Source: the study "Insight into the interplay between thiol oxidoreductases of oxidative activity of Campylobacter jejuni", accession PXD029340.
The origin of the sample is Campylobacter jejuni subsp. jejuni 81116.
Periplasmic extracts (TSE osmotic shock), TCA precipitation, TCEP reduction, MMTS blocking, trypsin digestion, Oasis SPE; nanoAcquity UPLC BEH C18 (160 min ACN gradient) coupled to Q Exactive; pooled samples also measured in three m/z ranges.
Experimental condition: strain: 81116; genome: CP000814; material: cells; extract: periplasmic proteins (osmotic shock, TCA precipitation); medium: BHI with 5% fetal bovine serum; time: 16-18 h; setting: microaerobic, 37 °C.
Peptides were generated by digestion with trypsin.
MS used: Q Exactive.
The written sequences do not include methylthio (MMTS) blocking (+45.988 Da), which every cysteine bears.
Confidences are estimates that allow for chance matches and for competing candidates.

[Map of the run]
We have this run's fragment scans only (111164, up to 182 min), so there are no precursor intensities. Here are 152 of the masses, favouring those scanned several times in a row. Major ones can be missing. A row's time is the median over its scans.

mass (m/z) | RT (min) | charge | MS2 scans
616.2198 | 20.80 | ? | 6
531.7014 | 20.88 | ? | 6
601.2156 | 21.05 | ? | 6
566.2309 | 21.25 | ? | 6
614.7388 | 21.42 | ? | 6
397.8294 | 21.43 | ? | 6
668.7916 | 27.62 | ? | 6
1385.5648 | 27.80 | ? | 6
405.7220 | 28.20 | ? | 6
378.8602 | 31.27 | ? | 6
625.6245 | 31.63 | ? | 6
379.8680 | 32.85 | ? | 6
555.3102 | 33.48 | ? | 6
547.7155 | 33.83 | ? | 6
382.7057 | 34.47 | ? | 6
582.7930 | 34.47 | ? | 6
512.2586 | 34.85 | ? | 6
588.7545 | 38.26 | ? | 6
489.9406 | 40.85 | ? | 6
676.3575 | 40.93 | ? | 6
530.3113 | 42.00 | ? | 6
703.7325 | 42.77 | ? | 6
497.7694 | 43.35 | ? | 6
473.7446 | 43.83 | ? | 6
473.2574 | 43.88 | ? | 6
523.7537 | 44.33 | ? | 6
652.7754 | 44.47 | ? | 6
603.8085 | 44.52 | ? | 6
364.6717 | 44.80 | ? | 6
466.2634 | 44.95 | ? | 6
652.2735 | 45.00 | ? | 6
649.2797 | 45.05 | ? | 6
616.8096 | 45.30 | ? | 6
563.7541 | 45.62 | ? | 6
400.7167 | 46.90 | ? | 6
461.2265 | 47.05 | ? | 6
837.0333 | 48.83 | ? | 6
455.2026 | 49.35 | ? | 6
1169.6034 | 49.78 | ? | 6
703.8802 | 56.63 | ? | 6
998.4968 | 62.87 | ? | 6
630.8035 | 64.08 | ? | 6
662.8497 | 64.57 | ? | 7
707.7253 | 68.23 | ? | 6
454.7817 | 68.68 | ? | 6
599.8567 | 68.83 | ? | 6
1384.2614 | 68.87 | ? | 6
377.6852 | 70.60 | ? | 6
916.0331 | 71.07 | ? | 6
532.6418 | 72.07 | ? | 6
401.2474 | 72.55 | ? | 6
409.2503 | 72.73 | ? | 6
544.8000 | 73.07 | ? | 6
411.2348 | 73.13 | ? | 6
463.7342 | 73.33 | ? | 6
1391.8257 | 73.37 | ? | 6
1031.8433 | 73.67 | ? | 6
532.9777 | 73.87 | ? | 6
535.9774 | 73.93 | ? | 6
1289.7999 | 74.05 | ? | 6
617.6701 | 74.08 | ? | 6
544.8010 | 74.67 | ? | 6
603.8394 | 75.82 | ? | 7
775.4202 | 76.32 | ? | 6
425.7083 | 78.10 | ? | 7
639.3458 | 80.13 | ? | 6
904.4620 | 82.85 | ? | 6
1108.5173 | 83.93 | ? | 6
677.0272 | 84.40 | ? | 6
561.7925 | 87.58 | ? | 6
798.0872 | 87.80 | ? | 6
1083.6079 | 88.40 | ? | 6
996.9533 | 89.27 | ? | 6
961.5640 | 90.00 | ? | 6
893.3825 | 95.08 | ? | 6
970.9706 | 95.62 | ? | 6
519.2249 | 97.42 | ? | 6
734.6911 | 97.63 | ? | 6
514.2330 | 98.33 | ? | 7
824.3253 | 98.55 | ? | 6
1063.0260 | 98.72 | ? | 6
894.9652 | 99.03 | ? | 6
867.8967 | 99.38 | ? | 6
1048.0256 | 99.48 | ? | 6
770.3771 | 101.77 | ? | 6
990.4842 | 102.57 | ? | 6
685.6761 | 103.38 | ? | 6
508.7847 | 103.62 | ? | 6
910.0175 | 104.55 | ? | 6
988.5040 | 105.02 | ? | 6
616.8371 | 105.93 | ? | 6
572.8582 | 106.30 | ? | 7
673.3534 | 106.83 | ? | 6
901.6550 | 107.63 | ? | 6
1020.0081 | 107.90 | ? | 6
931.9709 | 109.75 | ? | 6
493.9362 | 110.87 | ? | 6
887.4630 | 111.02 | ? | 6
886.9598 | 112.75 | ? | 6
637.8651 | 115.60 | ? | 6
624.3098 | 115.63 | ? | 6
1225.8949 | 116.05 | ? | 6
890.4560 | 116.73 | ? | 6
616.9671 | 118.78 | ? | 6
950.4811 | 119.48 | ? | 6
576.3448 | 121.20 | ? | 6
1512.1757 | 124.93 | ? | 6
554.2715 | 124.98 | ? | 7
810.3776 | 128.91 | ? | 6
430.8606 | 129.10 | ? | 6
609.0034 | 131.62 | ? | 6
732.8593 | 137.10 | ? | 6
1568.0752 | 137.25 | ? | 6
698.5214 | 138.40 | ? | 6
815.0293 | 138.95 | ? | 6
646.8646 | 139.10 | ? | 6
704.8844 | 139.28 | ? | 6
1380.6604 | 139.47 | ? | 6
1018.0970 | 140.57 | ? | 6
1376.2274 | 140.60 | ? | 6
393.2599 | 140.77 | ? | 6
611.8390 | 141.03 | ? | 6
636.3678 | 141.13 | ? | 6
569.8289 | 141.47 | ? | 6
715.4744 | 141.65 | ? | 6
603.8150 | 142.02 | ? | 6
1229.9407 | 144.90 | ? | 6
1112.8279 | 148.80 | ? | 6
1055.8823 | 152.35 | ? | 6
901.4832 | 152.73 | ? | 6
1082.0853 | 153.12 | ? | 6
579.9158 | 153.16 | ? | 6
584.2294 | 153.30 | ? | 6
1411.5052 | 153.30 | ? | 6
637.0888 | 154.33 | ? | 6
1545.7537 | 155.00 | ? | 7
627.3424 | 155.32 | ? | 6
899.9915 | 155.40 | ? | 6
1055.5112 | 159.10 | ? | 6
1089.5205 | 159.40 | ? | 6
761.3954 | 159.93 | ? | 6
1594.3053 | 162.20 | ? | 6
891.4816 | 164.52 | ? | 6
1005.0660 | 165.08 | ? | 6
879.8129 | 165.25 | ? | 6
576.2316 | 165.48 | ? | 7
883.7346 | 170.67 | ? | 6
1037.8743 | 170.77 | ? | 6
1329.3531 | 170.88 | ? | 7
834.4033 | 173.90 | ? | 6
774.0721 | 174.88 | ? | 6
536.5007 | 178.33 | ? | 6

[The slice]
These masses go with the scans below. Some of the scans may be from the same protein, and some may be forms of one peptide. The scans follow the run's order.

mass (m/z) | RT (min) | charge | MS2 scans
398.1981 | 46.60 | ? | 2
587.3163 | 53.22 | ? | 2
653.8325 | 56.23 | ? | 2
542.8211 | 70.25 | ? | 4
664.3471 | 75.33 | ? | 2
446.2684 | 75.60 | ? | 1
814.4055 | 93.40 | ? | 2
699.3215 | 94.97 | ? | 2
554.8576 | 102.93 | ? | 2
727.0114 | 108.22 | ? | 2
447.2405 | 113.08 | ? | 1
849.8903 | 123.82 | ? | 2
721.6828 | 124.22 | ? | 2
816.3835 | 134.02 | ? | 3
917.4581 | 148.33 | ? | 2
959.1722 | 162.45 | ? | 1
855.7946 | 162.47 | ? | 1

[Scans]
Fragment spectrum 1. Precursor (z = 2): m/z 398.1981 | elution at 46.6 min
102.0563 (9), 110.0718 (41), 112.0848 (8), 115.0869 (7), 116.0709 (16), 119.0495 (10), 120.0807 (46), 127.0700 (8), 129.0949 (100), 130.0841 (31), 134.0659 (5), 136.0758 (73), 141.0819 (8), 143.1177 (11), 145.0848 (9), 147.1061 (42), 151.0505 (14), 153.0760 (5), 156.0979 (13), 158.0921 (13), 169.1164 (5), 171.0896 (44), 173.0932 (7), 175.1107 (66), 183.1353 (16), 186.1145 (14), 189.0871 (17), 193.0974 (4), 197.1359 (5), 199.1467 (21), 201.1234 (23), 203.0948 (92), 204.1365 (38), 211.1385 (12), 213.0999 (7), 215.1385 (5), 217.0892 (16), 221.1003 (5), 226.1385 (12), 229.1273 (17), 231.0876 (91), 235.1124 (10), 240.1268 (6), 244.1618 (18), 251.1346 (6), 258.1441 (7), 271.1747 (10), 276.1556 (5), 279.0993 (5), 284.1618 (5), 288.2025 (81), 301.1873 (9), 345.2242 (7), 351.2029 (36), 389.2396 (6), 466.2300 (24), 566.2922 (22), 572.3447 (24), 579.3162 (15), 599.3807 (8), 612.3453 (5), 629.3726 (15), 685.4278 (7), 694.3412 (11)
Suggested sequence: TDIDFGK
Certainty: 99%
Fragment assignments:
102.0563 9 ?
110.0718 41 ?
112.0848 8 ?
115.0869 7 ?
116.0709 16 ?
119.0495 10 ?
120.0807 46 F immonium
127.0700 8 ?
129.0949 100 ?
130.0841 31 y1-17
134.0659 5 ?
136.0758 73 ?
141.0819 8 ?
143.1177 11 ?
145.0848 9 ?
147.1061 42 ?
151.0505 14 ?
153.0760 5 ?
156.0979 13 ?
158.0921 13 ?
169.1164 5 ?
171.0896 44 ?
173.0932 7 ?
175.1107 66 ?
183.1353 16 ?
186.1145 14 ?
189.0871 17 a2
193.0974 4 ?
197.1359 5 ?
199.1467 21 ?
201.1234 23 ?
203.0948 92 ?
204.1365 38 y2
211.1385 12 ?
213.0999 7 ?
215.1385 5 ?
217.0892 16 ?
221.1003 5 ?
226.1385 12 ?
229.1273 17 ?
231.0876 91 ?
235.1124 10 ?
240.1268 6 ?
244.1618 18 ?
251.1346 6 ?
258.1441 7 ?
271.1747 10 ?
276.1556 5 ?
279.0993 5 ?
284.1618 5 ?
288.2025 81 ?
301.1873 9 ?
345.2242 7 ?
351.2029 36 y3
389.2396 6 ?
466.2300 24 y4
566.2922 22 ?
572.3447 24 ?
579.3162 15 y5
599.3807 8 ?
612.3453 5 ?
629.3726 15 ?
685.4278 7 ?
694.3412 11 y6

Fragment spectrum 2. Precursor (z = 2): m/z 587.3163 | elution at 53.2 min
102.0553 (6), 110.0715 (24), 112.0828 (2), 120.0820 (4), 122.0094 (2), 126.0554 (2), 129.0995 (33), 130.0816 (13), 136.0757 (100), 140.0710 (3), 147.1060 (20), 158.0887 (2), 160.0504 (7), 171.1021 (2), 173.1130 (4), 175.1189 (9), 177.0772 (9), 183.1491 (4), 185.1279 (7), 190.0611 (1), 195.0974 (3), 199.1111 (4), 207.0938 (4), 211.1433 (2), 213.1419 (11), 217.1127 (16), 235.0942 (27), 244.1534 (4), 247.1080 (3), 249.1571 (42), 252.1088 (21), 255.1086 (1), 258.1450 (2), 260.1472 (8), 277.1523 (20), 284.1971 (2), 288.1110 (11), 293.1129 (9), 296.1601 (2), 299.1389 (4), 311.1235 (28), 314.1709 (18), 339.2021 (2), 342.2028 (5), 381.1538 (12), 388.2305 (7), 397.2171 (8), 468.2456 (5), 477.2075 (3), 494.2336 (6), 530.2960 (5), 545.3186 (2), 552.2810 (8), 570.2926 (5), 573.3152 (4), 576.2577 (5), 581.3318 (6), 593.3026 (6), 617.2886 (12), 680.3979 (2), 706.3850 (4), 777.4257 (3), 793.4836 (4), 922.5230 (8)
Suggested sequence: NHELVLAYSK
Certainty: 99%
Fragment assignments:
102.0553 6 E immonium
110.0715 24 H immonium
112.0828 2 ?
120.0820 4 ?
122.0094 2 ?
126.0554 2 ?
129.0995 33 ?
130.0816 13 ?
136.0757 100 Y immonium
140.0710 3 ?
147.1060 20 ?
158.0887 2 ?
160.0504 7 ?
171.1021 2 ?
173.1130 4 ?
175.1189 9 ?
177.0772 9 ?
183.1491 4 ?
185.1279 7 ?
190.0611 1 ?
195.0974 3 ?
199.1111 4 ?
207.0938 4 ?
211.1433 2 ?
213.1419 11 ?
217.1127 16 ?
235.0942 27 ?
244.1534 4 ?
247.1080 3 ?
249.1571 42 ?
252.1088 21 b2
255.1086 1 ?
258.1450 2 ?
260.1472 8 ?
277.1523 20 ?
284.1971 2 VLA internal
288.1110 11 ?
293.1129 9 ?
296.1601 2 ?
299.1389 4 ?
311.1235 28 ?
314.1709 18 ?
339.2021 2 ?
342.2028 5 ELV internal
381.1538 12 b3
388.2305 7 ?
397.2171 8 ?
468.2456 5 y4
477.2075 3 b4-17
494.2336 6 b4
530.2960 5 y9(2+)
545.3186 2 ?
552.2810 8 ?
570.2926 5 ?
573.3152 4 ?
576.2577 5 ?
581.3318 6 y5
593.3026 6 b5
617.2886 12 ?
680.3979 2 y6
706.3850 4 b6
777.4257 3 b7
793.4836 4 y7
922.5230 8 y8

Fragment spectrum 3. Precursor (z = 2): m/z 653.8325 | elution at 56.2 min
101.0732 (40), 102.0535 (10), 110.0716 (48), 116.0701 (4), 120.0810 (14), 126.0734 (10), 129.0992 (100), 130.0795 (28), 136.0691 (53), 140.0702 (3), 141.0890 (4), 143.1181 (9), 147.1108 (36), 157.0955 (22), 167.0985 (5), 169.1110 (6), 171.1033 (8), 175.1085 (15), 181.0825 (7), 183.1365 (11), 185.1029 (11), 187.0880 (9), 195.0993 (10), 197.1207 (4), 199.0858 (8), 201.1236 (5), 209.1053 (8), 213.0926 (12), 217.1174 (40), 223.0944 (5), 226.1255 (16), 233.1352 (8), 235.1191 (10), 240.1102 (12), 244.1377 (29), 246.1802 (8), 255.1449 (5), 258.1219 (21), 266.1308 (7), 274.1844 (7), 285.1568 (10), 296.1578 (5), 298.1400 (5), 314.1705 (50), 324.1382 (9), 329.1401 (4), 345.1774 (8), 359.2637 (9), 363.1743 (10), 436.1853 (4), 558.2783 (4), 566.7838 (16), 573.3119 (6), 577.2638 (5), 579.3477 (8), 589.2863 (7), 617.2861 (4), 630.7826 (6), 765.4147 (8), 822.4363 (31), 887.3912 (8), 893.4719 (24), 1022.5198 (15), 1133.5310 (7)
Suggested sequence: GVQEAGGEGYLVK
Certainty: 99%
Fragment assignments:
101.0732 40 ?
102.0535 10 E immonium
110.0716 48 ?
116.0701 4 ?
120.0810 14 ?
126.0734 10 ?
129.0992 100 ?
130.0795 28 ?
136.0691 53 ?
140.0702 3 ?
141.0890 4 ?
143.1181 9 ?
147.1108 36 y1
157.0955 22 b2
167.0985 5 ?
169.1110 6 ?
171.1033 8 ?
175.1085 15 ?
181.0825 7 ?
183.1365 11 ?
185.1029 11 ?
187.0880 9 ?
195.0993 10 ?
197.1207 4 ?
199.0858 8 ?
201.1236 5 ?
209.1053 8 ?
213.0926 12 ?
217.1174 40 ?
223.0944 5 ?
226.1255 16 ?
233.1352 8 ?
235.1191 10 ?
240.1102 12 ?
244.1377 29 ?
246.1802 8 y2
255.1449 5 ?
258.1219 21 ?
266.1308 7 ?
274.1844 7 ?
285.1568 10 b3
296.1578 5 ?
298.1400 5 ?
314.1705 50 ?
324.1382 9 ?
329.1401 4 ?
345.1774 8 ?
359.2637 9 y3
363.1743 10 ?
436.1853 4 ?
558.2783 4 ?
566.7838 16 y11-18(2+)
573.3119 6 ?
577.2638 5 ?
579.3477 8 y5
589.2863 7 ?
617.2861 4 ?
630.7826 6 ?
765.4147 8 y7
822.4363 31 y8
887.3912 8 ?
893.4719 24 y9
1022.5198 15 y10
1133.5310 7 y11-17

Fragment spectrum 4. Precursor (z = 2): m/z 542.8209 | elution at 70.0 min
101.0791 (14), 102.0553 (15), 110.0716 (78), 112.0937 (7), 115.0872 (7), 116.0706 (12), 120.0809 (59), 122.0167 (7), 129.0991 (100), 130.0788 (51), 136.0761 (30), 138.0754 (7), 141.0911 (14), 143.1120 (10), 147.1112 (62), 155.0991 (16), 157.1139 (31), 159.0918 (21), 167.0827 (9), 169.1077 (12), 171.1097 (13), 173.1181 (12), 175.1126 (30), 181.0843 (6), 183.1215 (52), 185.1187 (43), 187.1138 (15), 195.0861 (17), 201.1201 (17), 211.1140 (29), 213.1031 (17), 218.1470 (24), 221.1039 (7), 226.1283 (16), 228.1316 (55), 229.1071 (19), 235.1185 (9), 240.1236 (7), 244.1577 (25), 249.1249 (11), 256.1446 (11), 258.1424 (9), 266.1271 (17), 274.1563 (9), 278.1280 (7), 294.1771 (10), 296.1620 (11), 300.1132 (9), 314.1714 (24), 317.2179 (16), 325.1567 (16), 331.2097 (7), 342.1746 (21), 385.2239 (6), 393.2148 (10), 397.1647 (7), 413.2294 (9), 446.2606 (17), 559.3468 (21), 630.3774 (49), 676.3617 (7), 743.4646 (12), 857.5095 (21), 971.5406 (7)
Suggested sequence: LNNLALEVAK
Certainty: 99%
Fragment assignments:
101.0791 14 ?
102.0553 15 E immonium
110.0716 78 ?
112.0937 7 ?
115.0872 7 ?
116.0706 12 ?
120.0809 59 ?
122.0167 7 ?
129.0991 100 ?
130.0788 51 ?
136.0761 30 ?
138.0754 7 ?
141.0911 14 ?
143.1120 10 ?
147.1112 62 y1
155.0991 16 ?
157.1139 31 ?
159.0918 21 ?
167.0827 9 ?
169.1077 12 ?
171.1097 13 ?
173.1181 12 ?
175.1126 30 ?
181.0843 6 ?
183.1215 52 ?
185.1187 43 ?
187.1138 15 ?
195.0861 17 ?
201.1201 17 y2-17
211.1140 29 ?
213.1031 17 ?
218.1470 24 y2
221.1039 7 ?
226.1283 16 ?
228.1316 55 b2
229.1071 19 ?
235.1185 9 ?
240.1236 7 ?
244.1577 25 ?
249.1249 11 ?
256.1446 11 ?
258.1424 9 ?
266.1271 17 ?
274.1563 9 ?
278.1280 7 ?
294.1771 10 ?
296.1620 11 ?
300.1132 9 ?
314.1714 24 ALE internal
317.2179 16 y3
325.1567 16 b3-17
331.2097 7 ?
342.1746 21 b3
385.2239 6 ?
393.2148 10 ?
397.1647 7 ?
413.2294 9 ?
446.2606 17 y4
559.3468 21 y5
630.3774 49 y6
676.3617 7 ?
743.4646 12 y7
857.5095 21 y8
971.5406 7 y9

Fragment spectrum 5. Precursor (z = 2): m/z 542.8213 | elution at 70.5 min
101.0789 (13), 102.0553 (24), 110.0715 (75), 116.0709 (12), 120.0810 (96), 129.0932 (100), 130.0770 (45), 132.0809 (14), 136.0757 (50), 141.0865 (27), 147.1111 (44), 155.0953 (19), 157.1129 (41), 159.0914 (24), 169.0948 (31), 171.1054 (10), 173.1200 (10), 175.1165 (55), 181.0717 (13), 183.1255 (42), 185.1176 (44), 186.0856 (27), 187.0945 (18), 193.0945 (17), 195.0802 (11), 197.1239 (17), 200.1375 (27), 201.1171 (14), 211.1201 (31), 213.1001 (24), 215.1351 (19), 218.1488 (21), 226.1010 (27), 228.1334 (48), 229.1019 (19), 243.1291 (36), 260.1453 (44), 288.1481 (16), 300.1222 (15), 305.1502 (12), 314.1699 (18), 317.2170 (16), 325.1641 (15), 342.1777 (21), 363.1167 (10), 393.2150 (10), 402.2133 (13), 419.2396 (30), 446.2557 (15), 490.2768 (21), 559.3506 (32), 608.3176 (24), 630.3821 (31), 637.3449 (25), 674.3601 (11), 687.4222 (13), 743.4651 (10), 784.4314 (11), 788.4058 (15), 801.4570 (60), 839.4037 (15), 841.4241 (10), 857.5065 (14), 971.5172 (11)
Same precursor as scan 4. Recurring here: that scan's y1, y2, y3, y4, y5, y6, y7 and y8.
Suggested sequence: LNNLALEVAK
Certainty: 99%
Fragment assignments:
101.0789 13 ?
102.0553 24 E immonium
110.0715 75 ?
116.0709 12 ?
120.0810 96 ?
129.0932 100 ?
130.0770 45 ?
132.0809 14 ?
136.0757 50 ?
141.0865 27 ?
147.1111 44 y1
155.0953 19 ?
157.1129 41 ?
159.0914 24 ?
169.0948 31 ?
171.1054 10 ?
173.1200 10 ?
175.1165 55 ?
181.0717 13 ?
183.1255 42 ?
185.1176 44 ?
186.0856 27 ?
187.0945 18 ?
193.0945 17 ?
195.0802 11 ?
197.1239 17 ?
200.1375 27 a2
201.1171 14 ?
211.1201 31 ?
213.1001 24 ?
215.1351 19 ?
218.1488 21 y2
226.1010 27 ?
228.1334 48 b2
229.1019 19 ?
243.1291 36 ?
260.1453 44 ?
288.1481 16 ?
300.1222 15 ?
305.1502 12 ?
314.1699 18 ?
317.2170 16 y3
325.1641 15 ?
342.1777 21 b3
363.1167 10 ?
393.2150 10 ?
402.2133 13 ?
419.2396 30 ?
446.2557 15 y4
490.2768 21 ?
559.3506 32 y5
608.3176 24 ?
630.3821 31 y6
637.3449 25 ?
674.3601 11 ?
687.4222 13 ?
743.4651 10 y7
784.4314 11 ?
788.4058 15 ?
801.4570 60 ?
839.4037 15 ?
841.4241 10 ?
857.5065 14 y8
971.5172 11 ?

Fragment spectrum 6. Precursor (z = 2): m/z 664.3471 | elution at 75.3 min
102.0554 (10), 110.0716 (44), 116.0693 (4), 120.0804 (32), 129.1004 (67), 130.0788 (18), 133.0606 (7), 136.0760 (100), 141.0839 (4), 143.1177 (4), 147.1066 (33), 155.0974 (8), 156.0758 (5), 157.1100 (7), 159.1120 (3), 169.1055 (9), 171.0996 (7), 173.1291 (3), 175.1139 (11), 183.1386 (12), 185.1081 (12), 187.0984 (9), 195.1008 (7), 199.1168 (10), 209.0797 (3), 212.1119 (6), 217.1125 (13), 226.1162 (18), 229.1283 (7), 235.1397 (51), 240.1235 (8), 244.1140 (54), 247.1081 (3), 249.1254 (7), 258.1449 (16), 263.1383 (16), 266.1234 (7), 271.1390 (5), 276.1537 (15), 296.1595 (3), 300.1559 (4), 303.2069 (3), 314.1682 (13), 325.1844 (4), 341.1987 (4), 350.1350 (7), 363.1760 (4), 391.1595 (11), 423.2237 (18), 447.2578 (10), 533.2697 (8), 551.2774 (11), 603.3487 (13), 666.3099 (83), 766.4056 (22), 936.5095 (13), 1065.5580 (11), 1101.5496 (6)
Suggested sequence: VYEGIYGVNVSK
Certainty: 75%
Fragment assignments:
102.0554 10 E immonium
110.0716 44 ?
116.0693 4 ?
120.0804 32 ?
129.1004 67 y1-18
130.0788 18 ?
133.0606 7 ?
136.0760 100 Y immonium
141.0839 4 ?
143.1177 4 ?
147.1066 33 ?
155.0974 8 ?
156.0758 5 ?
157.1100 7 ?
159.1120 3 ?
169.1055 9 ?
171.0996 7 ?
173.1291 3 ?
175.1139 11 ?
183.1386 12 ?
185.1081 12 ?
187.0984 9 ?
195.1008 7 ?
199.1168 10 ?
209.0797 3 ?
212.1119 6 ?
217.1125 13 ?
226.1162 18 ?
229.1283 7 ?
235.1397 51 a2
240.1235 8 ?
244.1140 54 ?
247.1081 3 ?
249.1254 7 ?
258.1449 16 ?
263.1383 16 b2
266.1234 7 ?
271.1390 5 GVN internal
276.1537 15 ?
296.1595 3 ?
300.1559 4 EGI internal
303.2069 3 ?
314.1682 13 ?
325.1844 4 ?
341.1987 4 ?
350.1350 7 YEG internal
363.1760 4 ?
391.1595 11 ?
423.2237 18 ?
447.2578 10 y4
533.2697 8 ?
551.2774 11 ?
603.3487 13 y6
666.3099 83 ?
766.4056 22 y7
936.5095 13 y9
1065.5580 11 y10
1101.5496 6 ?

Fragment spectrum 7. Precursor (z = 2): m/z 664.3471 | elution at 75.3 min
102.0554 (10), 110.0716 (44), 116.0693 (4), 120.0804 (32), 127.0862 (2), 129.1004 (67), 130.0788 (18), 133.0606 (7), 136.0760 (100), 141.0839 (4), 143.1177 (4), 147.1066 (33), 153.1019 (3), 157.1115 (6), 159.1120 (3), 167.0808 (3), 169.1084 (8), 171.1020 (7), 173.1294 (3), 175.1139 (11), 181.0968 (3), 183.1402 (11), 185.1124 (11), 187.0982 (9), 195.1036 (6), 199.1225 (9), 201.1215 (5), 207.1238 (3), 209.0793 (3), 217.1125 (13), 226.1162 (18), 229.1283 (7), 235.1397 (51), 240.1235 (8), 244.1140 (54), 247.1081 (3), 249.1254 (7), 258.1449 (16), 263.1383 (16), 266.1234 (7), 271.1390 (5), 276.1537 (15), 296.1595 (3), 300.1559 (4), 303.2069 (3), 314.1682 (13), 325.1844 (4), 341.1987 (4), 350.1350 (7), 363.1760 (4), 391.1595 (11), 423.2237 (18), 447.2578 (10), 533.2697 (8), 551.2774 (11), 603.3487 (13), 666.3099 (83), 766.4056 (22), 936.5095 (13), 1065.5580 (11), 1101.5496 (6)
Suggested sequence: VYEGIYGVNVSK
Certainty: 70%
Fragment assignments:
102.0554 10 E immonium
110.0716 44 ?
116.0693 4 ?
120.0804 32 ?
127.0862 2 ?
129.1004 67 y1-18
130.0788 18 ?
133.0606 7 ?
136.0760 100 Y immonium
141.0839 4 ?
143.1177 4 ?
147.1066 33 ?
153.1019 3 ?
157.1115 6 ?
159.1120 3 ?
167.0808 3 ?
169.1084 8 ?
171.1020 7 ?
173.1294 3 ?
175.1139 11 ?
181.0968 3 ?
183.1402 11 ?
185.1124 11 ?
187.0982 9 ?
195.1036 6 ?
199.1225 9 ?
201.1215 5 ?
207.1238 3 ?
209.0793 3 ?
217.1125 13 ?
226.1162 18 ?
229.1283 7 ?
235.1397 51 a2
240.1235 8 ?
244.1140 54 ?
247.1081 3 ?
249.1254 7 ?
258.1449 16 ?
263.1383 16 b2
266.1234 7 ?
271.1390 5 GVN internal
276.1537 15 ?
296.1595 3 ?
300.1559 4 EGI internal
303.2069 3 ?
314.1682 13 ?
325.1844 4 ?
341.1987 4 ?
350.1350 7 YEG internal
363.1760 4 ?
391.1595 11 ?
423.2237 18 ?
447.2578 10 y4
533.2697 8 ?
551.2774 11 ?
603.3487 13 y6
666.3099 83 ?
766.4056 22 y7
936.5095 13 y9
1065.5580 11 y10
1101.5496 6 ?

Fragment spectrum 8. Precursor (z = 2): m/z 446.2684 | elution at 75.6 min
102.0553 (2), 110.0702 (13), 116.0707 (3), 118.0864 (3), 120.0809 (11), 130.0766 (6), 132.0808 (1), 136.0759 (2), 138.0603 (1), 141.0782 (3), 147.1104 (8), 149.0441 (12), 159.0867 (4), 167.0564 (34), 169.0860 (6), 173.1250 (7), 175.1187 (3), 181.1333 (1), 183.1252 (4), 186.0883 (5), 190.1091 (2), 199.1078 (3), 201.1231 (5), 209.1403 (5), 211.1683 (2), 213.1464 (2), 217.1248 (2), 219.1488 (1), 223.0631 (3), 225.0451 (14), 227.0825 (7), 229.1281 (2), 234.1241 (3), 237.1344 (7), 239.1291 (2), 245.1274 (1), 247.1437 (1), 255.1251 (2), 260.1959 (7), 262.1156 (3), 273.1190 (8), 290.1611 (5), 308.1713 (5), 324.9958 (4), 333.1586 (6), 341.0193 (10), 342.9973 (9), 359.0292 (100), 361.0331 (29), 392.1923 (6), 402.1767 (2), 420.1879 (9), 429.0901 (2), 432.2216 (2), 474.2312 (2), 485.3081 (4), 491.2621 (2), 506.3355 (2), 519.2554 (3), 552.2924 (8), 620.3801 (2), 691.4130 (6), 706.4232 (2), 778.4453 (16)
Suggested sequence: ISANFVLK
Certainty: 90%
Fragment assignments:
102.0553 2 ?
110.0702 13 ?
116.0707 3 ?
118.0864 3 ?
120.0809 11 F immonium
130.0766 6 ?
132.0808 1 ?
136.0759 2 ?
138.0603 1 ?
141.0782 3 ?
147.1104 8 y1
149.0441 12 ?
159.0867 4 ?
167.0564 34 ?
169.0860 6 ?
173.1250 7 a2
175.1187 3 ?
181.1333 1 ?
183.1252 4 ?
186.0883 5 ?
190.1091 2 ?
199.1078 3 ?
201.1231 5 b2
209.1403 5 ?
211.1683 2 ?
213.1464 2 ?
217.1248 2 ?
219.1488 1 ?
223.0631 3 ?
225.0451 14 ?
227.0825 7 ?
229.1281 2 ?
234.1241 3 ?
237.1344 7 ?
239.1291 2 ?
245.1274 1 ?
247.1437 1 ?
255.1251 2 ?
260.1959 7 y2
262.1156 3 ?
273.1190 8 ?
290.1611 5 ?
308.1713 5 ?
324.9958 4 ?
333.1586 6 ?
341.0193 10 ?
342.9973 9 ?
359.0292 100 ?
361.0331 29 ?
392.1923 6 ?
402.1767 2 ?
420.1879 9 ?
429.0901 2 ?
432.2216 2 ?
474.2312 2 ?
485.3081 4 ?
491.2621 2 ?
506.3355 2 y4
519.2554 3 ?
552.2924 8 ?
620.3801 2 y5
691.4130 6 y6
706.4232 2 ?
778.4453 16 y7

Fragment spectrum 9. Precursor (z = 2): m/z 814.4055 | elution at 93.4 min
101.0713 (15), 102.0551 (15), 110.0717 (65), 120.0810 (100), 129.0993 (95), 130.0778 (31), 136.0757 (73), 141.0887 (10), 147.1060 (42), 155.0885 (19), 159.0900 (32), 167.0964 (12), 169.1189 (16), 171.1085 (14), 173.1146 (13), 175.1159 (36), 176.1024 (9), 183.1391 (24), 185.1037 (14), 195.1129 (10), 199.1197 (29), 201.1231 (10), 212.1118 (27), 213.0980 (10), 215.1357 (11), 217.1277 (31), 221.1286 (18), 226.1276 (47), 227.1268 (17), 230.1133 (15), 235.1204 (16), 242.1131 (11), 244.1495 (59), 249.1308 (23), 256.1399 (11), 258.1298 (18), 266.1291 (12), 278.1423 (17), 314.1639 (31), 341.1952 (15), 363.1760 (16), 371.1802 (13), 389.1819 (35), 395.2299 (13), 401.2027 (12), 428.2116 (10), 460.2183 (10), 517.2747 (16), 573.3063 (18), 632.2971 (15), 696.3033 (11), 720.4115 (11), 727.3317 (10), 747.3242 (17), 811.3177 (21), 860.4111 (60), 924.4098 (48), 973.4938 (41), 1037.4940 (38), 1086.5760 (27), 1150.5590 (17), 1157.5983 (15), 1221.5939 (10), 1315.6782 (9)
Suggested sequence: FTGTALILDDSM[+15.9949]TAR
Certainty: 99%
Fragment assignments:
101.0713 15 ?
102.0551 15 ?
110.0717 65 ?
120.0810 100 F immonium
129.0993 95 ?
130.0778 31 ?
136.0757 73 ?
141.0887 10 ?
147.1060 42 ?
155.0885 19 ?
159.0900 32 ?
167.0964 12 ?
169.1189 16 ?
171.1085 14 ?
173.1146 13 ?
175.1159 36 y1
176.1024 9 ?
183.1391 24 ?
185.1037 14 ?
195.1129 10 ?
199.1197 29 ?
201.1231 10 ?
212.1118 27 ?
213.0980 10 ?
215.1357 11 ?
217.1277 31 ?
221.1286 18 a2
226.1276 47 ?
227.1268 17 ?
230.1133 15 GTA internal
235.1204 16 ?
242.1131 11 ?
244.1495 59 ?
249.1308 23 ?
256.1399 11 ?
258.1298 18 ?
266.1291 12 ?
278.1423 17 a3
314.1639 31 ?
341.1952 15 ?
363.1760 16 ?
371.1802 13 ?
389.1819 35 b4-18
395.2299 13 ?
401.2027 12 ?
428.2116 10 ?
460.2183 10 b5-18
517.2747 16 ?
573.3063 18 b6-18
632.2971 15 y6-64
696.3033 11 y6
720.4115 11 ?
727.3317 10 ?
747.3242 17 y7-64
811.3177 21 y7
860.4111 60 ?
924.4098 48 y8
973.4938 41 ?
1037.4940 38 y9
1086.5760 27 y10-64
1150.5590 17 y10
1157.5983 15 y11-64
1221.5939 10 y11
1315.6782 9 y13-64

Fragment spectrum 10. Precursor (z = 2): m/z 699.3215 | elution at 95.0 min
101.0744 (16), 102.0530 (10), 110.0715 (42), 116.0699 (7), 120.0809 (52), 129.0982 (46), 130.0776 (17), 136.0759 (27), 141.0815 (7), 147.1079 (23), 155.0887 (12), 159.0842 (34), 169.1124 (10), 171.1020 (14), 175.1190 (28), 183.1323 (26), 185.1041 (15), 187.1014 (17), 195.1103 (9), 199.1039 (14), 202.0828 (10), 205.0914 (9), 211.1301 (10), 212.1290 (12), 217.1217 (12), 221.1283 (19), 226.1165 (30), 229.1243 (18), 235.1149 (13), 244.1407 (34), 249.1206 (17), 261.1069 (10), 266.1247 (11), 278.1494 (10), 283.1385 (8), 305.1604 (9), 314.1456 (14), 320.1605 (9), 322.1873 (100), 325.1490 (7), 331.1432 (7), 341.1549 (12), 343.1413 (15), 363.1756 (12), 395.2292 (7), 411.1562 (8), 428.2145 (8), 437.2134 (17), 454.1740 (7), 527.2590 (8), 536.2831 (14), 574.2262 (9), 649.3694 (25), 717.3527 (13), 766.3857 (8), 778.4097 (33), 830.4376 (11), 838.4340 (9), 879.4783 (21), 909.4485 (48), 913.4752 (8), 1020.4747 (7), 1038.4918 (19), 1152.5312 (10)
Suggested sequence: TGSNEMELVDFR
Certainty: 99%
Fragment assignments:
101.0744 16 ?
102.0530 10 ?
110.0715 42 ?
116.0699 7 ?
120.0809 52 F immonium
129.0982 46 ?
130.0776 17 ?
136.0759 27 ?
141.0815 7 ?
147.1079 23 ?
155.0887 12 ?
159.0842 34 ?
169.1124 10 ?
171.1020 14 ?
175.1190 28 y1
183.1323 26 ?
185.1041 15 ?
187.1014 17 ?
195.1103 9 ?
199.1039 14 ?
202.0828 10 ?
205.0914 9 ?
211.1301 10 ?
212.1290 12 ?
217.1217 12 ?
221.1283 19 ?
226.1165 30 ?
229.1243 18 ?
235.1149 13 ?
244.1407 34 ?
249.1206 17 ?
261.1069 10 ?
266.1247 11 ?
278.1494 10 ?
283.1385 8 ?
305.1604 9 y2-17
314.1456 14 ?
320.1605 9 ?
322.1873 100 y2
325.1490 7 ?
331.1432 7 ?
341.1549 12 ?
343.1413 15 ?
363.1756 12 ?
395.2292 7 ?
411.1562 8 ?
428.2145 8 ?
437.2134 17 y3
454.1740 7 ?
527.2590 8 ?
536.2831 14 y4
574.2262 9 ?
649.3694 25 y5
717.3527 13 ?
766.3857 8 ?
778.4097 33 y6
830.4376 11 ?
838.4340 9 ?
879.4783 21 ?
909.4485 48 y7
913.4752 8 ?
1020.4747 7 y8-18
1038.4918 19 y8
1152.5312 10 y9

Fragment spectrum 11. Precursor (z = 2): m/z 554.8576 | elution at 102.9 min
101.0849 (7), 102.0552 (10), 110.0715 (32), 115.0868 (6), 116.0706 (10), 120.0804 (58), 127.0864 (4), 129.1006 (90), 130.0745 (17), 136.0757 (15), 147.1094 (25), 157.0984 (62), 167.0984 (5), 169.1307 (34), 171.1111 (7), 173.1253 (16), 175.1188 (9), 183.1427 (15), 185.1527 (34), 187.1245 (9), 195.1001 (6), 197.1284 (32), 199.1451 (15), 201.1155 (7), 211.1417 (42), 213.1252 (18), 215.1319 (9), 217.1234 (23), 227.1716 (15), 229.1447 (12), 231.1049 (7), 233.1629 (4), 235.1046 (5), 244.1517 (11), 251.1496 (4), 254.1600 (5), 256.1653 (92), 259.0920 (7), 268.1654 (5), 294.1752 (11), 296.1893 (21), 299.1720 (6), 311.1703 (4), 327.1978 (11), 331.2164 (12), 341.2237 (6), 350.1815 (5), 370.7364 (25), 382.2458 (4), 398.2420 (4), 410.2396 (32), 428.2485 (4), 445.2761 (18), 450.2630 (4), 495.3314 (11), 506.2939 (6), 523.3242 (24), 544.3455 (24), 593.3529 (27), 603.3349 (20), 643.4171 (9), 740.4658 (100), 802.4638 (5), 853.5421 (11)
Suggested sequence: GVVIPVVNLAK
Certainty: 95%
Fragment assignments:
101.0849 7 ?
102.0552 10 ?
110.0715 32 ?
115.0868 6 ?
116.0706 10 ?
120.0804 58 ?
127.0864 4 ?
129.1006 90 a2
130.0745 17 ?
136.0757 15 ?
147.1094 25 ?
157.0984 62 b2
167.0984 5 ?
169.1307 34 ?
171.1111 7 ?
173.1253 16 ?
175.1188 9 ?
183.1427 15 ?
185.1527 34 ?
187.1245 9 ?
195.1001 6 ?
197.1284 32 ?
199.1451 15 ?
201.1155 7 ?
211.1417 42 ?
213.1252 18 ?
215.1319 9 ?
217.1234 23 ?
227.1716 15 ?
229.1447 12 ?
231.1049 7 ?
233.1629 4 ?
235.1046 5 ?
244.1517 11 ?
251.1496 4 ?
254.1600 5 ?
256.1653 92 b3
259.0920 7 ?
268.1654 5 ?
294.1752 11 ?
296.1893 21 ?
299.1720 6 NLA internal
311.1703 4 ?
327.1978 11 ?
331.2164 12 ?
341.2237 6 ?
350.1815 5 ?
370.7364 25 y7(2+)
382.2458 4 ?
398.2420 4 VNLA internal
410.2396 32 PVVN internal
428.2485 4 y4-17
445.2761 18 y4
450.2630 4 ?
495.3314 11 ?
506.2939 6 ?
523.3242 24 PVVNL internal
544.3455 24 y5
593.3529 27 ?
603.3349 20 ?
643.4171 9 y6
740.4658 100 y7
802.4638 5 ?
853.5421 11 y8

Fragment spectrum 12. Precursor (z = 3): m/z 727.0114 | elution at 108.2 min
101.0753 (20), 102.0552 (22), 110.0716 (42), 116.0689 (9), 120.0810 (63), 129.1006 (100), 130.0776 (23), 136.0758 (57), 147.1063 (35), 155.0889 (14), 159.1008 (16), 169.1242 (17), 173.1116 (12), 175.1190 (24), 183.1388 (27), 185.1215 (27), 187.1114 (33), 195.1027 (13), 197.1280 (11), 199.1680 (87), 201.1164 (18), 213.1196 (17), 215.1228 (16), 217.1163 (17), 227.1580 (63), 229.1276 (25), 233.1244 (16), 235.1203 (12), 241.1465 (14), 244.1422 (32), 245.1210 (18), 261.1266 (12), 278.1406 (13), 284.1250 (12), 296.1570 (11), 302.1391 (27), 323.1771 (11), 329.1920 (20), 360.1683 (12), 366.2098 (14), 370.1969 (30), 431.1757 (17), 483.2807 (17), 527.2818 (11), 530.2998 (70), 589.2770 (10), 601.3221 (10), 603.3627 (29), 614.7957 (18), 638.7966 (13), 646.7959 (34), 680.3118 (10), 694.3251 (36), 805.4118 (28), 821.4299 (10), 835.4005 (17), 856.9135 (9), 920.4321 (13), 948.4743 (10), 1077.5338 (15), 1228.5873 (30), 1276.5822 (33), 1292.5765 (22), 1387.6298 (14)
Suggested sequence: IIVSDVEMPQM[+15.9949]DGFHFAAR
Certainty: 55%
Other candidates: IIVSDVEM[+15.9949]PQMDGFHFAAR - 30%
Fragment assignments for the leading candidate:
101.0753 20 ?
102.0552 22 E immonium
110.0716 42 H immonium
116.0689 9 ?
120.0810 63 F immonium
129.1006 100 ?
130.0776 23 ?
136.0758 57 ?
147.1063 35 ?
155.0889 14 ?
159.1008 16 y3(2+)
169.1242 17 ?
173.1116 12 ?
175.1190 24 y1
183.1388 27 ?
185.1215 27 ?
187.1114 33 ?
195.1027 13 ?
197.1280 11 ?
199.1680 87 ?
201.1164 18 ?
213.1196 17 ?
215.1228 16 ?
217.1163 17 ?
227.1580 63 ?
229.1276 25 y2-17
233.1244 16 ?
235.1203 12 ?
241.1465 14 ?
244.1422 32 ?
245.1210 18 ?
261.1266 12 ?
278.1406 13 ?
284.1250 12 ?
296.1570 11 ?
302.1391 27 ?
323.1771 11 ?
329.1920 20 ?
360.1683 12 ?
366.2098 14 ?
370.1969 30 ?
431.1757 17 ?
483.2807 17 ?
527.2818 11 ?
530.2998 70 ?
589.2770 10 ?
601.3221 10 y5
603.3627 29 ?
614.7957 18 y11-64(2+)
638.7966 13 ?
646.7959 34 y11(2+)
680.3118 10 ?
694.3251 36 ?
805.4118 28 y7
821.4299 10 ?
835.4005 17 ?
856.9135 9 ?
920.4321 13 y8
948.4743 10 ?
1077.5338 15 ?
1228.5873 30 y11-64
1276.5822 33 ?
1292.5765 22 y11
1387.6298 14 ?

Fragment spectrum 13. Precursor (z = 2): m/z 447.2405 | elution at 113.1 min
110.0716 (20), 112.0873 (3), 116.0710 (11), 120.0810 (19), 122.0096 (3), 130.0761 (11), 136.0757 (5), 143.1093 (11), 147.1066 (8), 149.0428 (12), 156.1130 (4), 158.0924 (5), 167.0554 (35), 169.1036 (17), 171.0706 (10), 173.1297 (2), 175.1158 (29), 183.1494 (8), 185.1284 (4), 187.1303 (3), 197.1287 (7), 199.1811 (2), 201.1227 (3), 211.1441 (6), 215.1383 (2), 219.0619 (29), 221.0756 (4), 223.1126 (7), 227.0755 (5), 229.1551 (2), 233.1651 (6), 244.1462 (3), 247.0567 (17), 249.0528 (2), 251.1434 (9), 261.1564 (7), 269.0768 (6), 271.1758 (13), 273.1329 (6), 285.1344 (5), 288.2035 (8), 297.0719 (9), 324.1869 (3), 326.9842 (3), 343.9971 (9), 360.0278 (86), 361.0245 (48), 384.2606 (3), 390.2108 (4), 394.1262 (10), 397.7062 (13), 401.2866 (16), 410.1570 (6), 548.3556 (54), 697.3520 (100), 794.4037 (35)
Suggested sequence: VPCFILR
Certainty: 99%
Fragment assignments:
110.0716 20 ?
112.0873 3 R-17 immonium
116.0710 11 ?
120.0810 19 F immonium
122.0096 3 ?
130.0761 11 ?
136.0757 5 ?
143.1093 11 ?
147.1066 8 ?
149.0428 12 ?
156.1130 4 ?
158.0924 5 y1-17
167.0554 35 ?
169.1036 17 ?
171.0706 10 ?
173.1297 2 ?
175.1158 29 ?
183.1494 8 ?
185.1284 4 ?
187.1303 3 ?
197.1287 7 b2
199.1811 2 ?
201.1227 3 ?
211.1441 6 ?
215.1383 2 ?
219.0619 29 ?
221.0756 4 ?
223.1126 7 ?
227.0755 5 ?
229.1551 2 ?
233.1651 6 ?
244.1462 3 ?
247.0567 17 ?
249.0528 2 ?
251.1434 9 ?
261.1564 7 ?
269.0768 6 ?
271.1758 13 y2-17
273.1329 6 ?
285.1344 5 ?
288.2035 8 y2
297.0719 9 ?
324.1869 3 ?
326.9842 3 ?
343.9971 9 ?
360.0278 86 ?
361.0245 48 ?
384.2606 3 y3-17
390.2108 4 ?
394.1262 10 PCF internal
397.7062 13 y6(2+)
401.2866 16 y3
410.1570 6 CFI internal
548.3556 54 y4
697.3520 100 y5
794.4037 35 y6

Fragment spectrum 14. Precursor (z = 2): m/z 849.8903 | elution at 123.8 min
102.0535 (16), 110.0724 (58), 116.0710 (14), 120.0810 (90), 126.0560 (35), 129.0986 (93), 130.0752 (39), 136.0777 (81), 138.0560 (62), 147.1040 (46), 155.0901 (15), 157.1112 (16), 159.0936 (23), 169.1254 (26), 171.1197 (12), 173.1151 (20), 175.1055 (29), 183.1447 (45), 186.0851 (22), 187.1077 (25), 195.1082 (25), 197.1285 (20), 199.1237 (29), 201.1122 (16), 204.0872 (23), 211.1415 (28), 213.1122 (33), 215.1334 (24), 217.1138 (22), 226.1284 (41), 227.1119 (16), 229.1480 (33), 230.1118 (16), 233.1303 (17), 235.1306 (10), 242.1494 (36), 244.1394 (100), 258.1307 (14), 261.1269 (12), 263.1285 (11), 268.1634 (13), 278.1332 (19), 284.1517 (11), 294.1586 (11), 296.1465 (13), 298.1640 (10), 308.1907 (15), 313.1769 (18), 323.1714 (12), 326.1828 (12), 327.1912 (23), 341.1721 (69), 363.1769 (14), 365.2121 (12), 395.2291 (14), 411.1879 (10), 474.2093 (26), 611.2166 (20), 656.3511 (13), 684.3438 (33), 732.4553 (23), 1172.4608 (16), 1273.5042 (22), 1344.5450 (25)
Suggested sequence: AGIIATGDEFICDEAK
Certainty: 90%
Fragment assignments:
102.0535 16 E immonium
110.0724 58 ?
116.0710 14 ?
120.0810 90 F immonium
126.0560 35 ?
129.0986 93 ?
130.0752 39 ?
136.0777 81 ?
138.0560 62 ?
147.1040 46 ?
155.0901 15 ?
157.1112 16 ?
159.0936 23 ?
169.1254 26 ?
171.1197 12 ?
173.1151 20 ?
175.1055 29 ?
183.1447 45 ?
186.0851 22 ?
187.1077 25 ?
195.1082 25 ?
197.1285 20 ?
199.1237 29 ?
201.1122 16 ?
204.0872 23 ?
211.1415 28 ?
213.1122 33 ?
215.1334 24 ?
217.1138 22 ?
226.1284 41 ?
227.1119 16 ?
229.1480 33 ?
230.1118 16 ?
233.1303 17 ?
235.1306 10 ?
242.1494 36 b3
244.1394 100 ?
258.1307 14 ?
261.1269 12 ?
263.1285 11 ?
268.1634 13 ?
278.1332 19 ?
284.1517 11 ?
294.1586 11 ?
296.1465 13 ?
298.1640 10 ?
308.1907 15 ?
313.1769 18 ?
323.1714 12 ?
326.1828 12 ?
327.1912 23 ?
341.1721 69 ?
363.1769 14 ?
365.2121 12 ?
395.2291 14 ?
411.1879 10 ?
474.2093 26 ?
611.2166 20 y5
656.3511 13 ?
684.3438 33 ?
732.4553 23 ?
1172.4608 16 y10
1273.5042 22 y11
1344.5450 25 y12

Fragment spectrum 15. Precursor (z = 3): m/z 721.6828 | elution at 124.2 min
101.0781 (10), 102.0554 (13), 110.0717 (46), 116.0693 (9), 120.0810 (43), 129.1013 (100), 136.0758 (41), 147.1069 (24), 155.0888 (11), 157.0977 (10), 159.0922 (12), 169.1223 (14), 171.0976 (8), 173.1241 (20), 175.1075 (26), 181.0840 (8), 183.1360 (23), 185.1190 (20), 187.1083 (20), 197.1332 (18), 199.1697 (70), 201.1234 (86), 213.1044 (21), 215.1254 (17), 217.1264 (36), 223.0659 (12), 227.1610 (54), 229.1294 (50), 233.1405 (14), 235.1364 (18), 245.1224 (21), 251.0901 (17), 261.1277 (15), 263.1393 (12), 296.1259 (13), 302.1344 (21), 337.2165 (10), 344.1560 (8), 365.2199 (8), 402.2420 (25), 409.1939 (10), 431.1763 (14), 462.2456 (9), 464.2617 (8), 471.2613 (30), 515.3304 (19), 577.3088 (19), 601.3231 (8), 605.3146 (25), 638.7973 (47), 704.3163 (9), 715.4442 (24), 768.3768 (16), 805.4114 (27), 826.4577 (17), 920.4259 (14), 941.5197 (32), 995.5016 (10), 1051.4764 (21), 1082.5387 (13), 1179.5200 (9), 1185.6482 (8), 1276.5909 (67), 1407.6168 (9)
Suggested sequence: IIVSDVEMPQMDGFHFAAR
Certainty: 90%
Fragment assignments:
101.0781 10 ?
102.0554 13 E immonium
110.0717 46 H immonium
116.0693 9 ?
120.0810 43 F immonium
129.1013 100 ?
136.0758 41 ?
147.1069 24 ?
155.0888 11 ?
157.0977 10 ?
159.0922 12 ?
169.1223 14 ?
171.0976 8 ?
173.1241 20 ?
175.1075 26 ?
181.0840 8 ?
183.1360 23 ?
185.1190 20 ?
187.1083 20 ?
197.1332 18 ?
199.1697 70 ?
201.1234 86 ?
213.1044 21 ?
215.1254 17 ?
217.1264 36 ?
223.0659 12 ?
227.1610 54 ?
229.1294 50 y2-17
233.1405 14 ?
235.1364 18 ?
245.1224 21 ?
251.0901 17 ?
261.1277 15 ?
263.1393 12 ?
296.1259 13 ?
302.1344 21 VSD internal
337.2165 10 ?
344.1560 8 ?
365.2199 8 ?
402.2420 25 ?
409.1939 10 ?
431.1763 14 SDVE internal
462.2456 9 ?
464.2617 8 y4
471.2613 30 ?
515.3304 19 ?
577.3088 19 ?
601.3231 8 y5
605.3146 25 ?
638.7973 47 y11(2+)
704.3163 9 y12(2+)
715.4442 24 ?
768.3768 16 ?
805.4114 27 y7
826.4577 17 ?
920.4259 14 y8
941.5197 32 ?
995.5016 10 ?
1051.4764 21 y9
1082.5387 13 ?
1179.5200 9 y10
1185.6482 8 ?
1276.5909 67 y11
1407.6168 9 y12

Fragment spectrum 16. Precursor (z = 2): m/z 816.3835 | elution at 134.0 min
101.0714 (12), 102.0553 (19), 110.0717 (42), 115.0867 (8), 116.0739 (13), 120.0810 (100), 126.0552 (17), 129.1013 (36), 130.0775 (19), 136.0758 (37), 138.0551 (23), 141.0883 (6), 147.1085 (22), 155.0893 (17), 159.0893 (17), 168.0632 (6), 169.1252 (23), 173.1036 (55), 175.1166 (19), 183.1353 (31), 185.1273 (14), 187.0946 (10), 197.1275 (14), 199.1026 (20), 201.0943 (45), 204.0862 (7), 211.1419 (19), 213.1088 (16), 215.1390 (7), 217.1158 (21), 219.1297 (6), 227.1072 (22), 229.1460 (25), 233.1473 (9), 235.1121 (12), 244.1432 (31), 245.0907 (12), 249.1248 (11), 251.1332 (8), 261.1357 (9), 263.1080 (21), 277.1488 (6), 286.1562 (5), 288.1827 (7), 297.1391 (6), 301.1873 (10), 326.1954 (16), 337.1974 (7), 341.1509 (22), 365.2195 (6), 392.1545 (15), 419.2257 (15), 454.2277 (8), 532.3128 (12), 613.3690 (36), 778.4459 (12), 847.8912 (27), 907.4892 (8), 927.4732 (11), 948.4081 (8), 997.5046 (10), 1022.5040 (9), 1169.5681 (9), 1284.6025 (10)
Suggested sequence: AEFDFDEFVINSAK
Certainty: 99%
Fragment assignments:
101.0714 12 ?
102.0553 19 E immonium
110.0717 42 ?
115.0867 8 ?
116.0739 13 ?
120.0810 100 F immonium
126.0552 17 ?
129.1013 36 y1-18
130.0775 19 ?
136.0758 37 ?
138.0551 23 ?
141.0883 6 ?
147.1085 22 ?
155.0893 17 ?
159.0893 17 ?
168.0632 6 ?
169.1252 23 ?
173.1036 55 ?
175.1166 19 ?
183.1353 31 ?
185.1273 14 ?
187.0946 10 ?
197.1275 14 ?
199.1026 20 ?
201.0943 45 ?
204.0862 7 ?
211.1419 19 ?
213.1088 16 ?
215.1390 7 ?
217.1158 21 ?
219.1297 6 ?
227.1072 22 ?
229.1460 25 ?
233.1473 9 ?
235.1121 12 ?
244.1432 31 ?
245.0907 12 ?
249.1248 11 ?
251.1332 8 ?
261.1357 9 ?
263.1080 21 ?
277.1488 6 ?
286.1562 5 ?
288.1827 7 ?
297.1391 6 ?
301.1873 10 ?
326.1954 16 ?
337.1974 7 ?
341.1509 22 ?
365.2195 6 ?
392.1545 15 ?
419.2257 15 y4
454.2277 8 ?
532.3128 12 y5
613.3690 36 y6-18
778.4459 12 y7
847.8912 27 ?
907.4892 8 y8
927.4732 11 ?
948.4081 8 ?
997.5046 10 ?
1022.5040 9 y9
1169.5681 9 y10
1284.6025 10 y11

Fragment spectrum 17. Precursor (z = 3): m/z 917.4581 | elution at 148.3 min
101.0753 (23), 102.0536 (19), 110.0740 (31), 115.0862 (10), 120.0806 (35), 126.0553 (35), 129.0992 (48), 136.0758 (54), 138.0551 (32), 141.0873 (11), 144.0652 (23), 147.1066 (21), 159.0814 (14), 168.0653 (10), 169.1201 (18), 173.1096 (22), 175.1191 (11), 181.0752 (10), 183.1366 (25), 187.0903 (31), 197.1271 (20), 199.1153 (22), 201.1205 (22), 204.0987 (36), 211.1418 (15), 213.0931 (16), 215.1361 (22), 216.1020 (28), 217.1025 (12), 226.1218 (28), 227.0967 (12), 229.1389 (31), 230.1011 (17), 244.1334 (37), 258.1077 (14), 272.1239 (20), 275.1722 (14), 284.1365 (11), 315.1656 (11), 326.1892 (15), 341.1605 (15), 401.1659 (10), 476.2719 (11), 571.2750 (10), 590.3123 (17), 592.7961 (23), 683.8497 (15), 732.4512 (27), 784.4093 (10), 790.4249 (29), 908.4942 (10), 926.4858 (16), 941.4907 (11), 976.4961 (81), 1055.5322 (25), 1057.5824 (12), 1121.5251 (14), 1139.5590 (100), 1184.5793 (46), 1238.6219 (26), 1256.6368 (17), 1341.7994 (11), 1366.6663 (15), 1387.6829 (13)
Suggested sequence: DGVEGINKLEELSQVYGESLNDTLK
Certainty: 99%
Fragment assignments:
101.0753 23 ?
102.0536 19 E immonium
110.0740 31 ?
115.0862 10 ?
120.0806 35 ?
126.0553 35 ?
129.0992 48 ?
136.0758 54 Y immonium
138.0551 32 ?
141.0873 11 ?
144.0652 23 ?
147.1066 21 ?
159.0814 14 ?
168.0653 10 ?
169.1201 18 ?
173.1096 22 ?
175.1191 11 ?
181.0752 10 ?
183.1366 25 ?
187.0903 31 ?
197.1271 20 ?
199.1153 22 ?
201.1205 22 ?
204.0987 36 ?
211.1418 15 ?
213.0931 16 ?
215.1361 22 ?
216.1020 28 ?
217.1025 12 ?
226.1218 28 ?
227.0967 12 ?
229.1389 31 ?
230.1011 17 ?
244.1334 37 a3
258.1077 14 ?
272.1239 20 b3
275.1722 14 ?
284.1365 11 ?
315.1656 11 SQV internal
326.1892 15 ?
341.1605 15 ?
401.1659 10 b4
476.2719 11 y4
571.2750 10 b6
590.3123 17 y5
592.7961 23 b11(2+)
683.8497 15 y12(2+)
732.4512 27 ?
784.4093 10 ?
790.4249 29 y7
908.4942 10 b9-18
926.4858 16 b9
941.4907 11 ?
976.4961 81 y9
1055.5322 25 b10
1057.5824 12 ?
1121.5251 14 y10-18
1139.5590 100 y10
1184.5793 46 b11
1238.6219 26 y11
1256.6368 17 ?
1341.7994 11 ?
1366.6663 15 y12
1387.6829 13 ?

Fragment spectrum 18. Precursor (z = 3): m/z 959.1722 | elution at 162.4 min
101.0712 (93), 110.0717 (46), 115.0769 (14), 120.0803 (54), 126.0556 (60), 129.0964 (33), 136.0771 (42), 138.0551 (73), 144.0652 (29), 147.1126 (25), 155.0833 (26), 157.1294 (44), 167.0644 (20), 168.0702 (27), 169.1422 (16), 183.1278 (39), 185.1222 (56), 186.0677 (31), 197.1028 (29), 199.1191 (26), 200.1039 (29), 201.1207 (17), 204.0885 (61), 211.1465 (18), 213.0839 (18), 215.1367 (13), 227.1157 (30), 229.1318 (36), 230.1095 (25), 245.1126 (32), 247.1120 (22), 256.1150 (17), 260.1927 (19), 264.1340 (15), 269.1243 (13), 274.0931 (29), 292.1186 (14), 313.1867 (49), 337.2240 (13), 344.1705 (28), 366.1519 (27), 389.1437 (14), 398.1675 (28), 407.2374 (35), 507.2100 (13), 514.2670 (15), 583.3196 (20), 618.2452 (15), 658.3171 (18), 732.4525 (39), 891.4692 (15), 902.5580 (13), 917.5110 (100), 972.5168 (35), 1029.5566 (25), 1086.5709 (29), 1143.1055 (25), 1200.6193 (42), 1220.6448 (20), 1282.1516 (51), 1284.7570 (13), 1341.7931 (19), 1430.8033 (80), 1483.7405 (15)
Suggested sequence: LAQYDLDITAFGHPLGFVPGNEIFIK
Certainty: 90%
Fragment assignments:
101.0712 93 Q immonium
110.0717 46 H immonium
115.0769 14 ?
120.0803 54 F immonium
126.0556 60 ?
129.0964 33 ?
136.0771 42 Y immonium
138.0551 73 ?
144.0652 29 ?
147.1126 25 y1
155.0833 26 ?
157.1294 44 a2
167.0644 20 ?
168.0702 27 ?
169.1422 16 ?
183.1278 39 ?
185.1222 56 ?
186.0677 31 ?
197.1028 29 ?
199.1191 26 ?
200.1039 29 ?
201.1207 17 ?
204.0885 61 ?
211.1465 18 ?
213.0839 18 ?
215.1367 13 ?
227.1157 30 ?
229.1318 36 ?
230.1095 25 ?
245.1126 32 ?
247.1120 22 ?
256.1150 17 ?
260.1927 19 y2
264.1340 15 ?
269.1243 13 PGN internal
274.0931 29 ?
292.1186 14 ?
313.1867 49 b3
337.2240 13 ?
344.1705 28 ?
366.1519 27 ?
389.1437 14 ?
398.1675 28 PGNE internal
407.2374 35 ?
507.2100 13 ?
514.2670 15 ?
583.3196 20 ?
618.2452 15 ?
658.3171 18 PGNEIF internal
732.4525 39 ?
891.4692 15 ?
902.5580 13 ?
917.5110 100 y8
972.5168 35 y18(2+)
1029.5566 25 ?
1086.5709 29 y20(2+)
1143.1055 25 y21(2+)
1200.6193 42 y22(2+)
1220.6448 20 y11
1282.1516 51 y23(2+)
1284.7570 13 ?
1341.7931 19 ?
1430.8033 80 y13
1483.7405 15 ?

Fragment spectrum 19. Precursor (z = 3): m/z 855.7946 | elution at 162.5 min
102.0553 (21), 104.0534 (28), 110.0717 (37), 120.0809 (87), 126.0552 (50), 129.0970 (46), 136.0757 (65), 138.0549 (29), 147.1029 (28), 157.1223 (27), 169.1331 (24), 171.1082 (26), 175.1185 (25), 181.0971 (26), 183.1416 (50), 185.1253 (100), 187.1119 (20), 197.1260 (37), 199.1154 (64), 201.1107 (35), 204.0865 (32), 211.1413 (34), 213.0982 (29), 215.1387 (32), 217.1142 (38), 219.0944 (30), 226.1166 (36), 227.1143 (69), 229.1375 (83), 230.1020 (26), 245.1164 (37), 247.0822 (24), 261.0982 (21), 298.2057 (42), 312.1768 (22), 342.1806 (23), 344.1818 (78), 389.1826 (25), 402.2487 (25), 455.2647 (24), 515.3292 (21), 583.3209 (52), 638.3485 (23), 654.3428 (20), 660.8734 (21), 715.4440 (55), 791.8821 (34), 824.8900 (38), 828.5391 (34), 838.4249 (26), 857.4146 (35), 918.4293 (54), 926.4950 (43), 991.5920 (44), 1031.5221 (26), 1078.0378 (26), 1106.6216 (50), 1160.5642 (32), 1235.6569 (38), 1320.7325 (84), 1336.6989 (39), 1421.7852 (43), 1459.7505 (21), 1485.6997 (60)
Suggested sequence: IAILGAM[+15.9949]SEEITPLLETLKDYTK
Certainty: 90%
Fragment assignments:
102.0553 21 E immonium
104.0534 28 M immonium
110.0717 37 ?
120.0809 87 ?
126.0552 50 ?
129.0970 46 ?
136.0757 65 Y immonium
138.0549 29 ?
147.1029 28 ?
157.1223 27 ?
169.1331 24 ?
171.1082 26 ?
175.1185 25 ?
181.0971 26 ?
183.1416 50 ?
185.1253 100 b2
187.1119 20 ?
197.1260 37 ?
199.1154 64 ?
201.1107 35 ?
204.0865 32 ?
211.1413 34 ?
213.0982 29 ?
215.1387 32 ?
217.1142 38 ?
219.0944 30 ?
226.1166 36 ?
227.1143 69 ?
229.1375 83 ?
230.1020 26 ?
245.1164 37 ?
247.0822 24 ?
261.0982 21 ?
298.2057 42 ?
312.1768 22 ?
342.1806 23 ?
344.1818 78 ?
389.1826 25 ?
402.2487 25 ?
455.2647 24 ?
515.3292 21 ?
583.3209 52 ?
638.3485 23 ?
654.3428 20 y5
660.8734 21 y11(2+)
715.4440 55 ?
791.8821 34 ?
824.8900 38 ?
828.5391 34 ?
838.4249 26 ?
857.4146 35 ?
918.4293 54 ?
926.4950 43 ?
991.5920 44 ?
1031.5221 26 ?
1078.0378 26 y19(2+)
1106.6216 50 ?
1160.5642 32 ?
1235.6569 38 ?
1320.7325 84 y11
1336.6989 39 ?
1421.7852 43 y12
1459.7505 21 ?
1485.6997 60 ?

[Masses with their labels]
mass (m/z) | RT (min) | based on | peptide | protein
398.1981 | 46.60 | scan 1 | TDIDFGK | Chemotaxis protein CheV (A0A5T0DZ66)
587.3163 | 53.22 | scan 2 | NHELVLAYSK | pfs
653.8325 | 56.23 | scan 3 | GVQEAGGEGYLVK | Chemotaxis protein CheV (A0A5T0DZ66)
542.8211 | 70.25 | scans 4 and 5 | LNNLALEVAK | pfs
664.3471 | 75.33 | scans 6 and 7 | VYEGIYGVNVSK (uncertain) | Chemotaxis protein CheV (A0A5T0DZ66), if the peptide is right
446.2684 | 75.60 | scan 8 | ISANFVLK | pfs
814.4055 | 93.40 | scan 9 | FTGTALILDDSM[+15.9949]TAR | Chemotaxis protein CheV (A0A5T0DZ66)
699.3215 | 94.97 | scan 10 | TGSNEMELVDFR | Chemotaxis protein CheV (A0A5T0DZ66)
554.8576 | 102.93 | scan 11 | GVVIPVVNLAK | Chemotaxis protein CheV (A0A5T0DZ66)
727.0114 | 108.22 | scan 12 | IIVSDVEMPQM[+15.9949]DGFHFAAR (site uncertain) | Chemotaxis protein CheV (A0A5T0DZ66)
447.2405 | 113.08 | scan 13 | VPCFILR | pfs
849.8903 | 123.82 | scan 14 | AGIIATGDEFICDEAK | pfs
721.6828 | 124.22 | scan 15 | IIVSDVEMPQMDGFHFAAR | Chemotaxis protein CheV (A0A5T0DZ66)
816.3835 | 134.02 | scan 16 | AEFDFDEFVINSAK | pfs
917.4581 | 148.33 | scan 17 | DGVEGINKLEELSQVYGESLNDTLK | Chemotaxis protein CheV (A0A5T0DZ66)
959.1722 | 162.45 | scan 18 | LAQYDLDITAFGHPLGFVPGNEIFIK | pfs
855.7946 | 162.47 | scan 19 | IAILGAM[+15.9949]SEEITPLLETLKDYTK | pfs

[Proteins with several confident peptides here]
- Scans 1, 3, 9, 10, 11, 12, 15 and 17: 7 peptides of Chemotaxis protein CheV (A9333_06185, A0A5T0DZ66). These scans cover residues 9-20, 68-78, 170-176, 180-194, 213-256 and 283-295 of its 318 residues. Scans 6 and 7 may belong here too.
- Scans 2, 4, 5, 8, 13, 14, 16, 18 and 19: 8 peptides of Aminodeoxyfutalosine nucleosidase (pfs, Q0PC20). These scans cover residues 4-26, 41-50, 96-121, 126-135, 143-158, 187-193 and 203-224 of its 229 residues.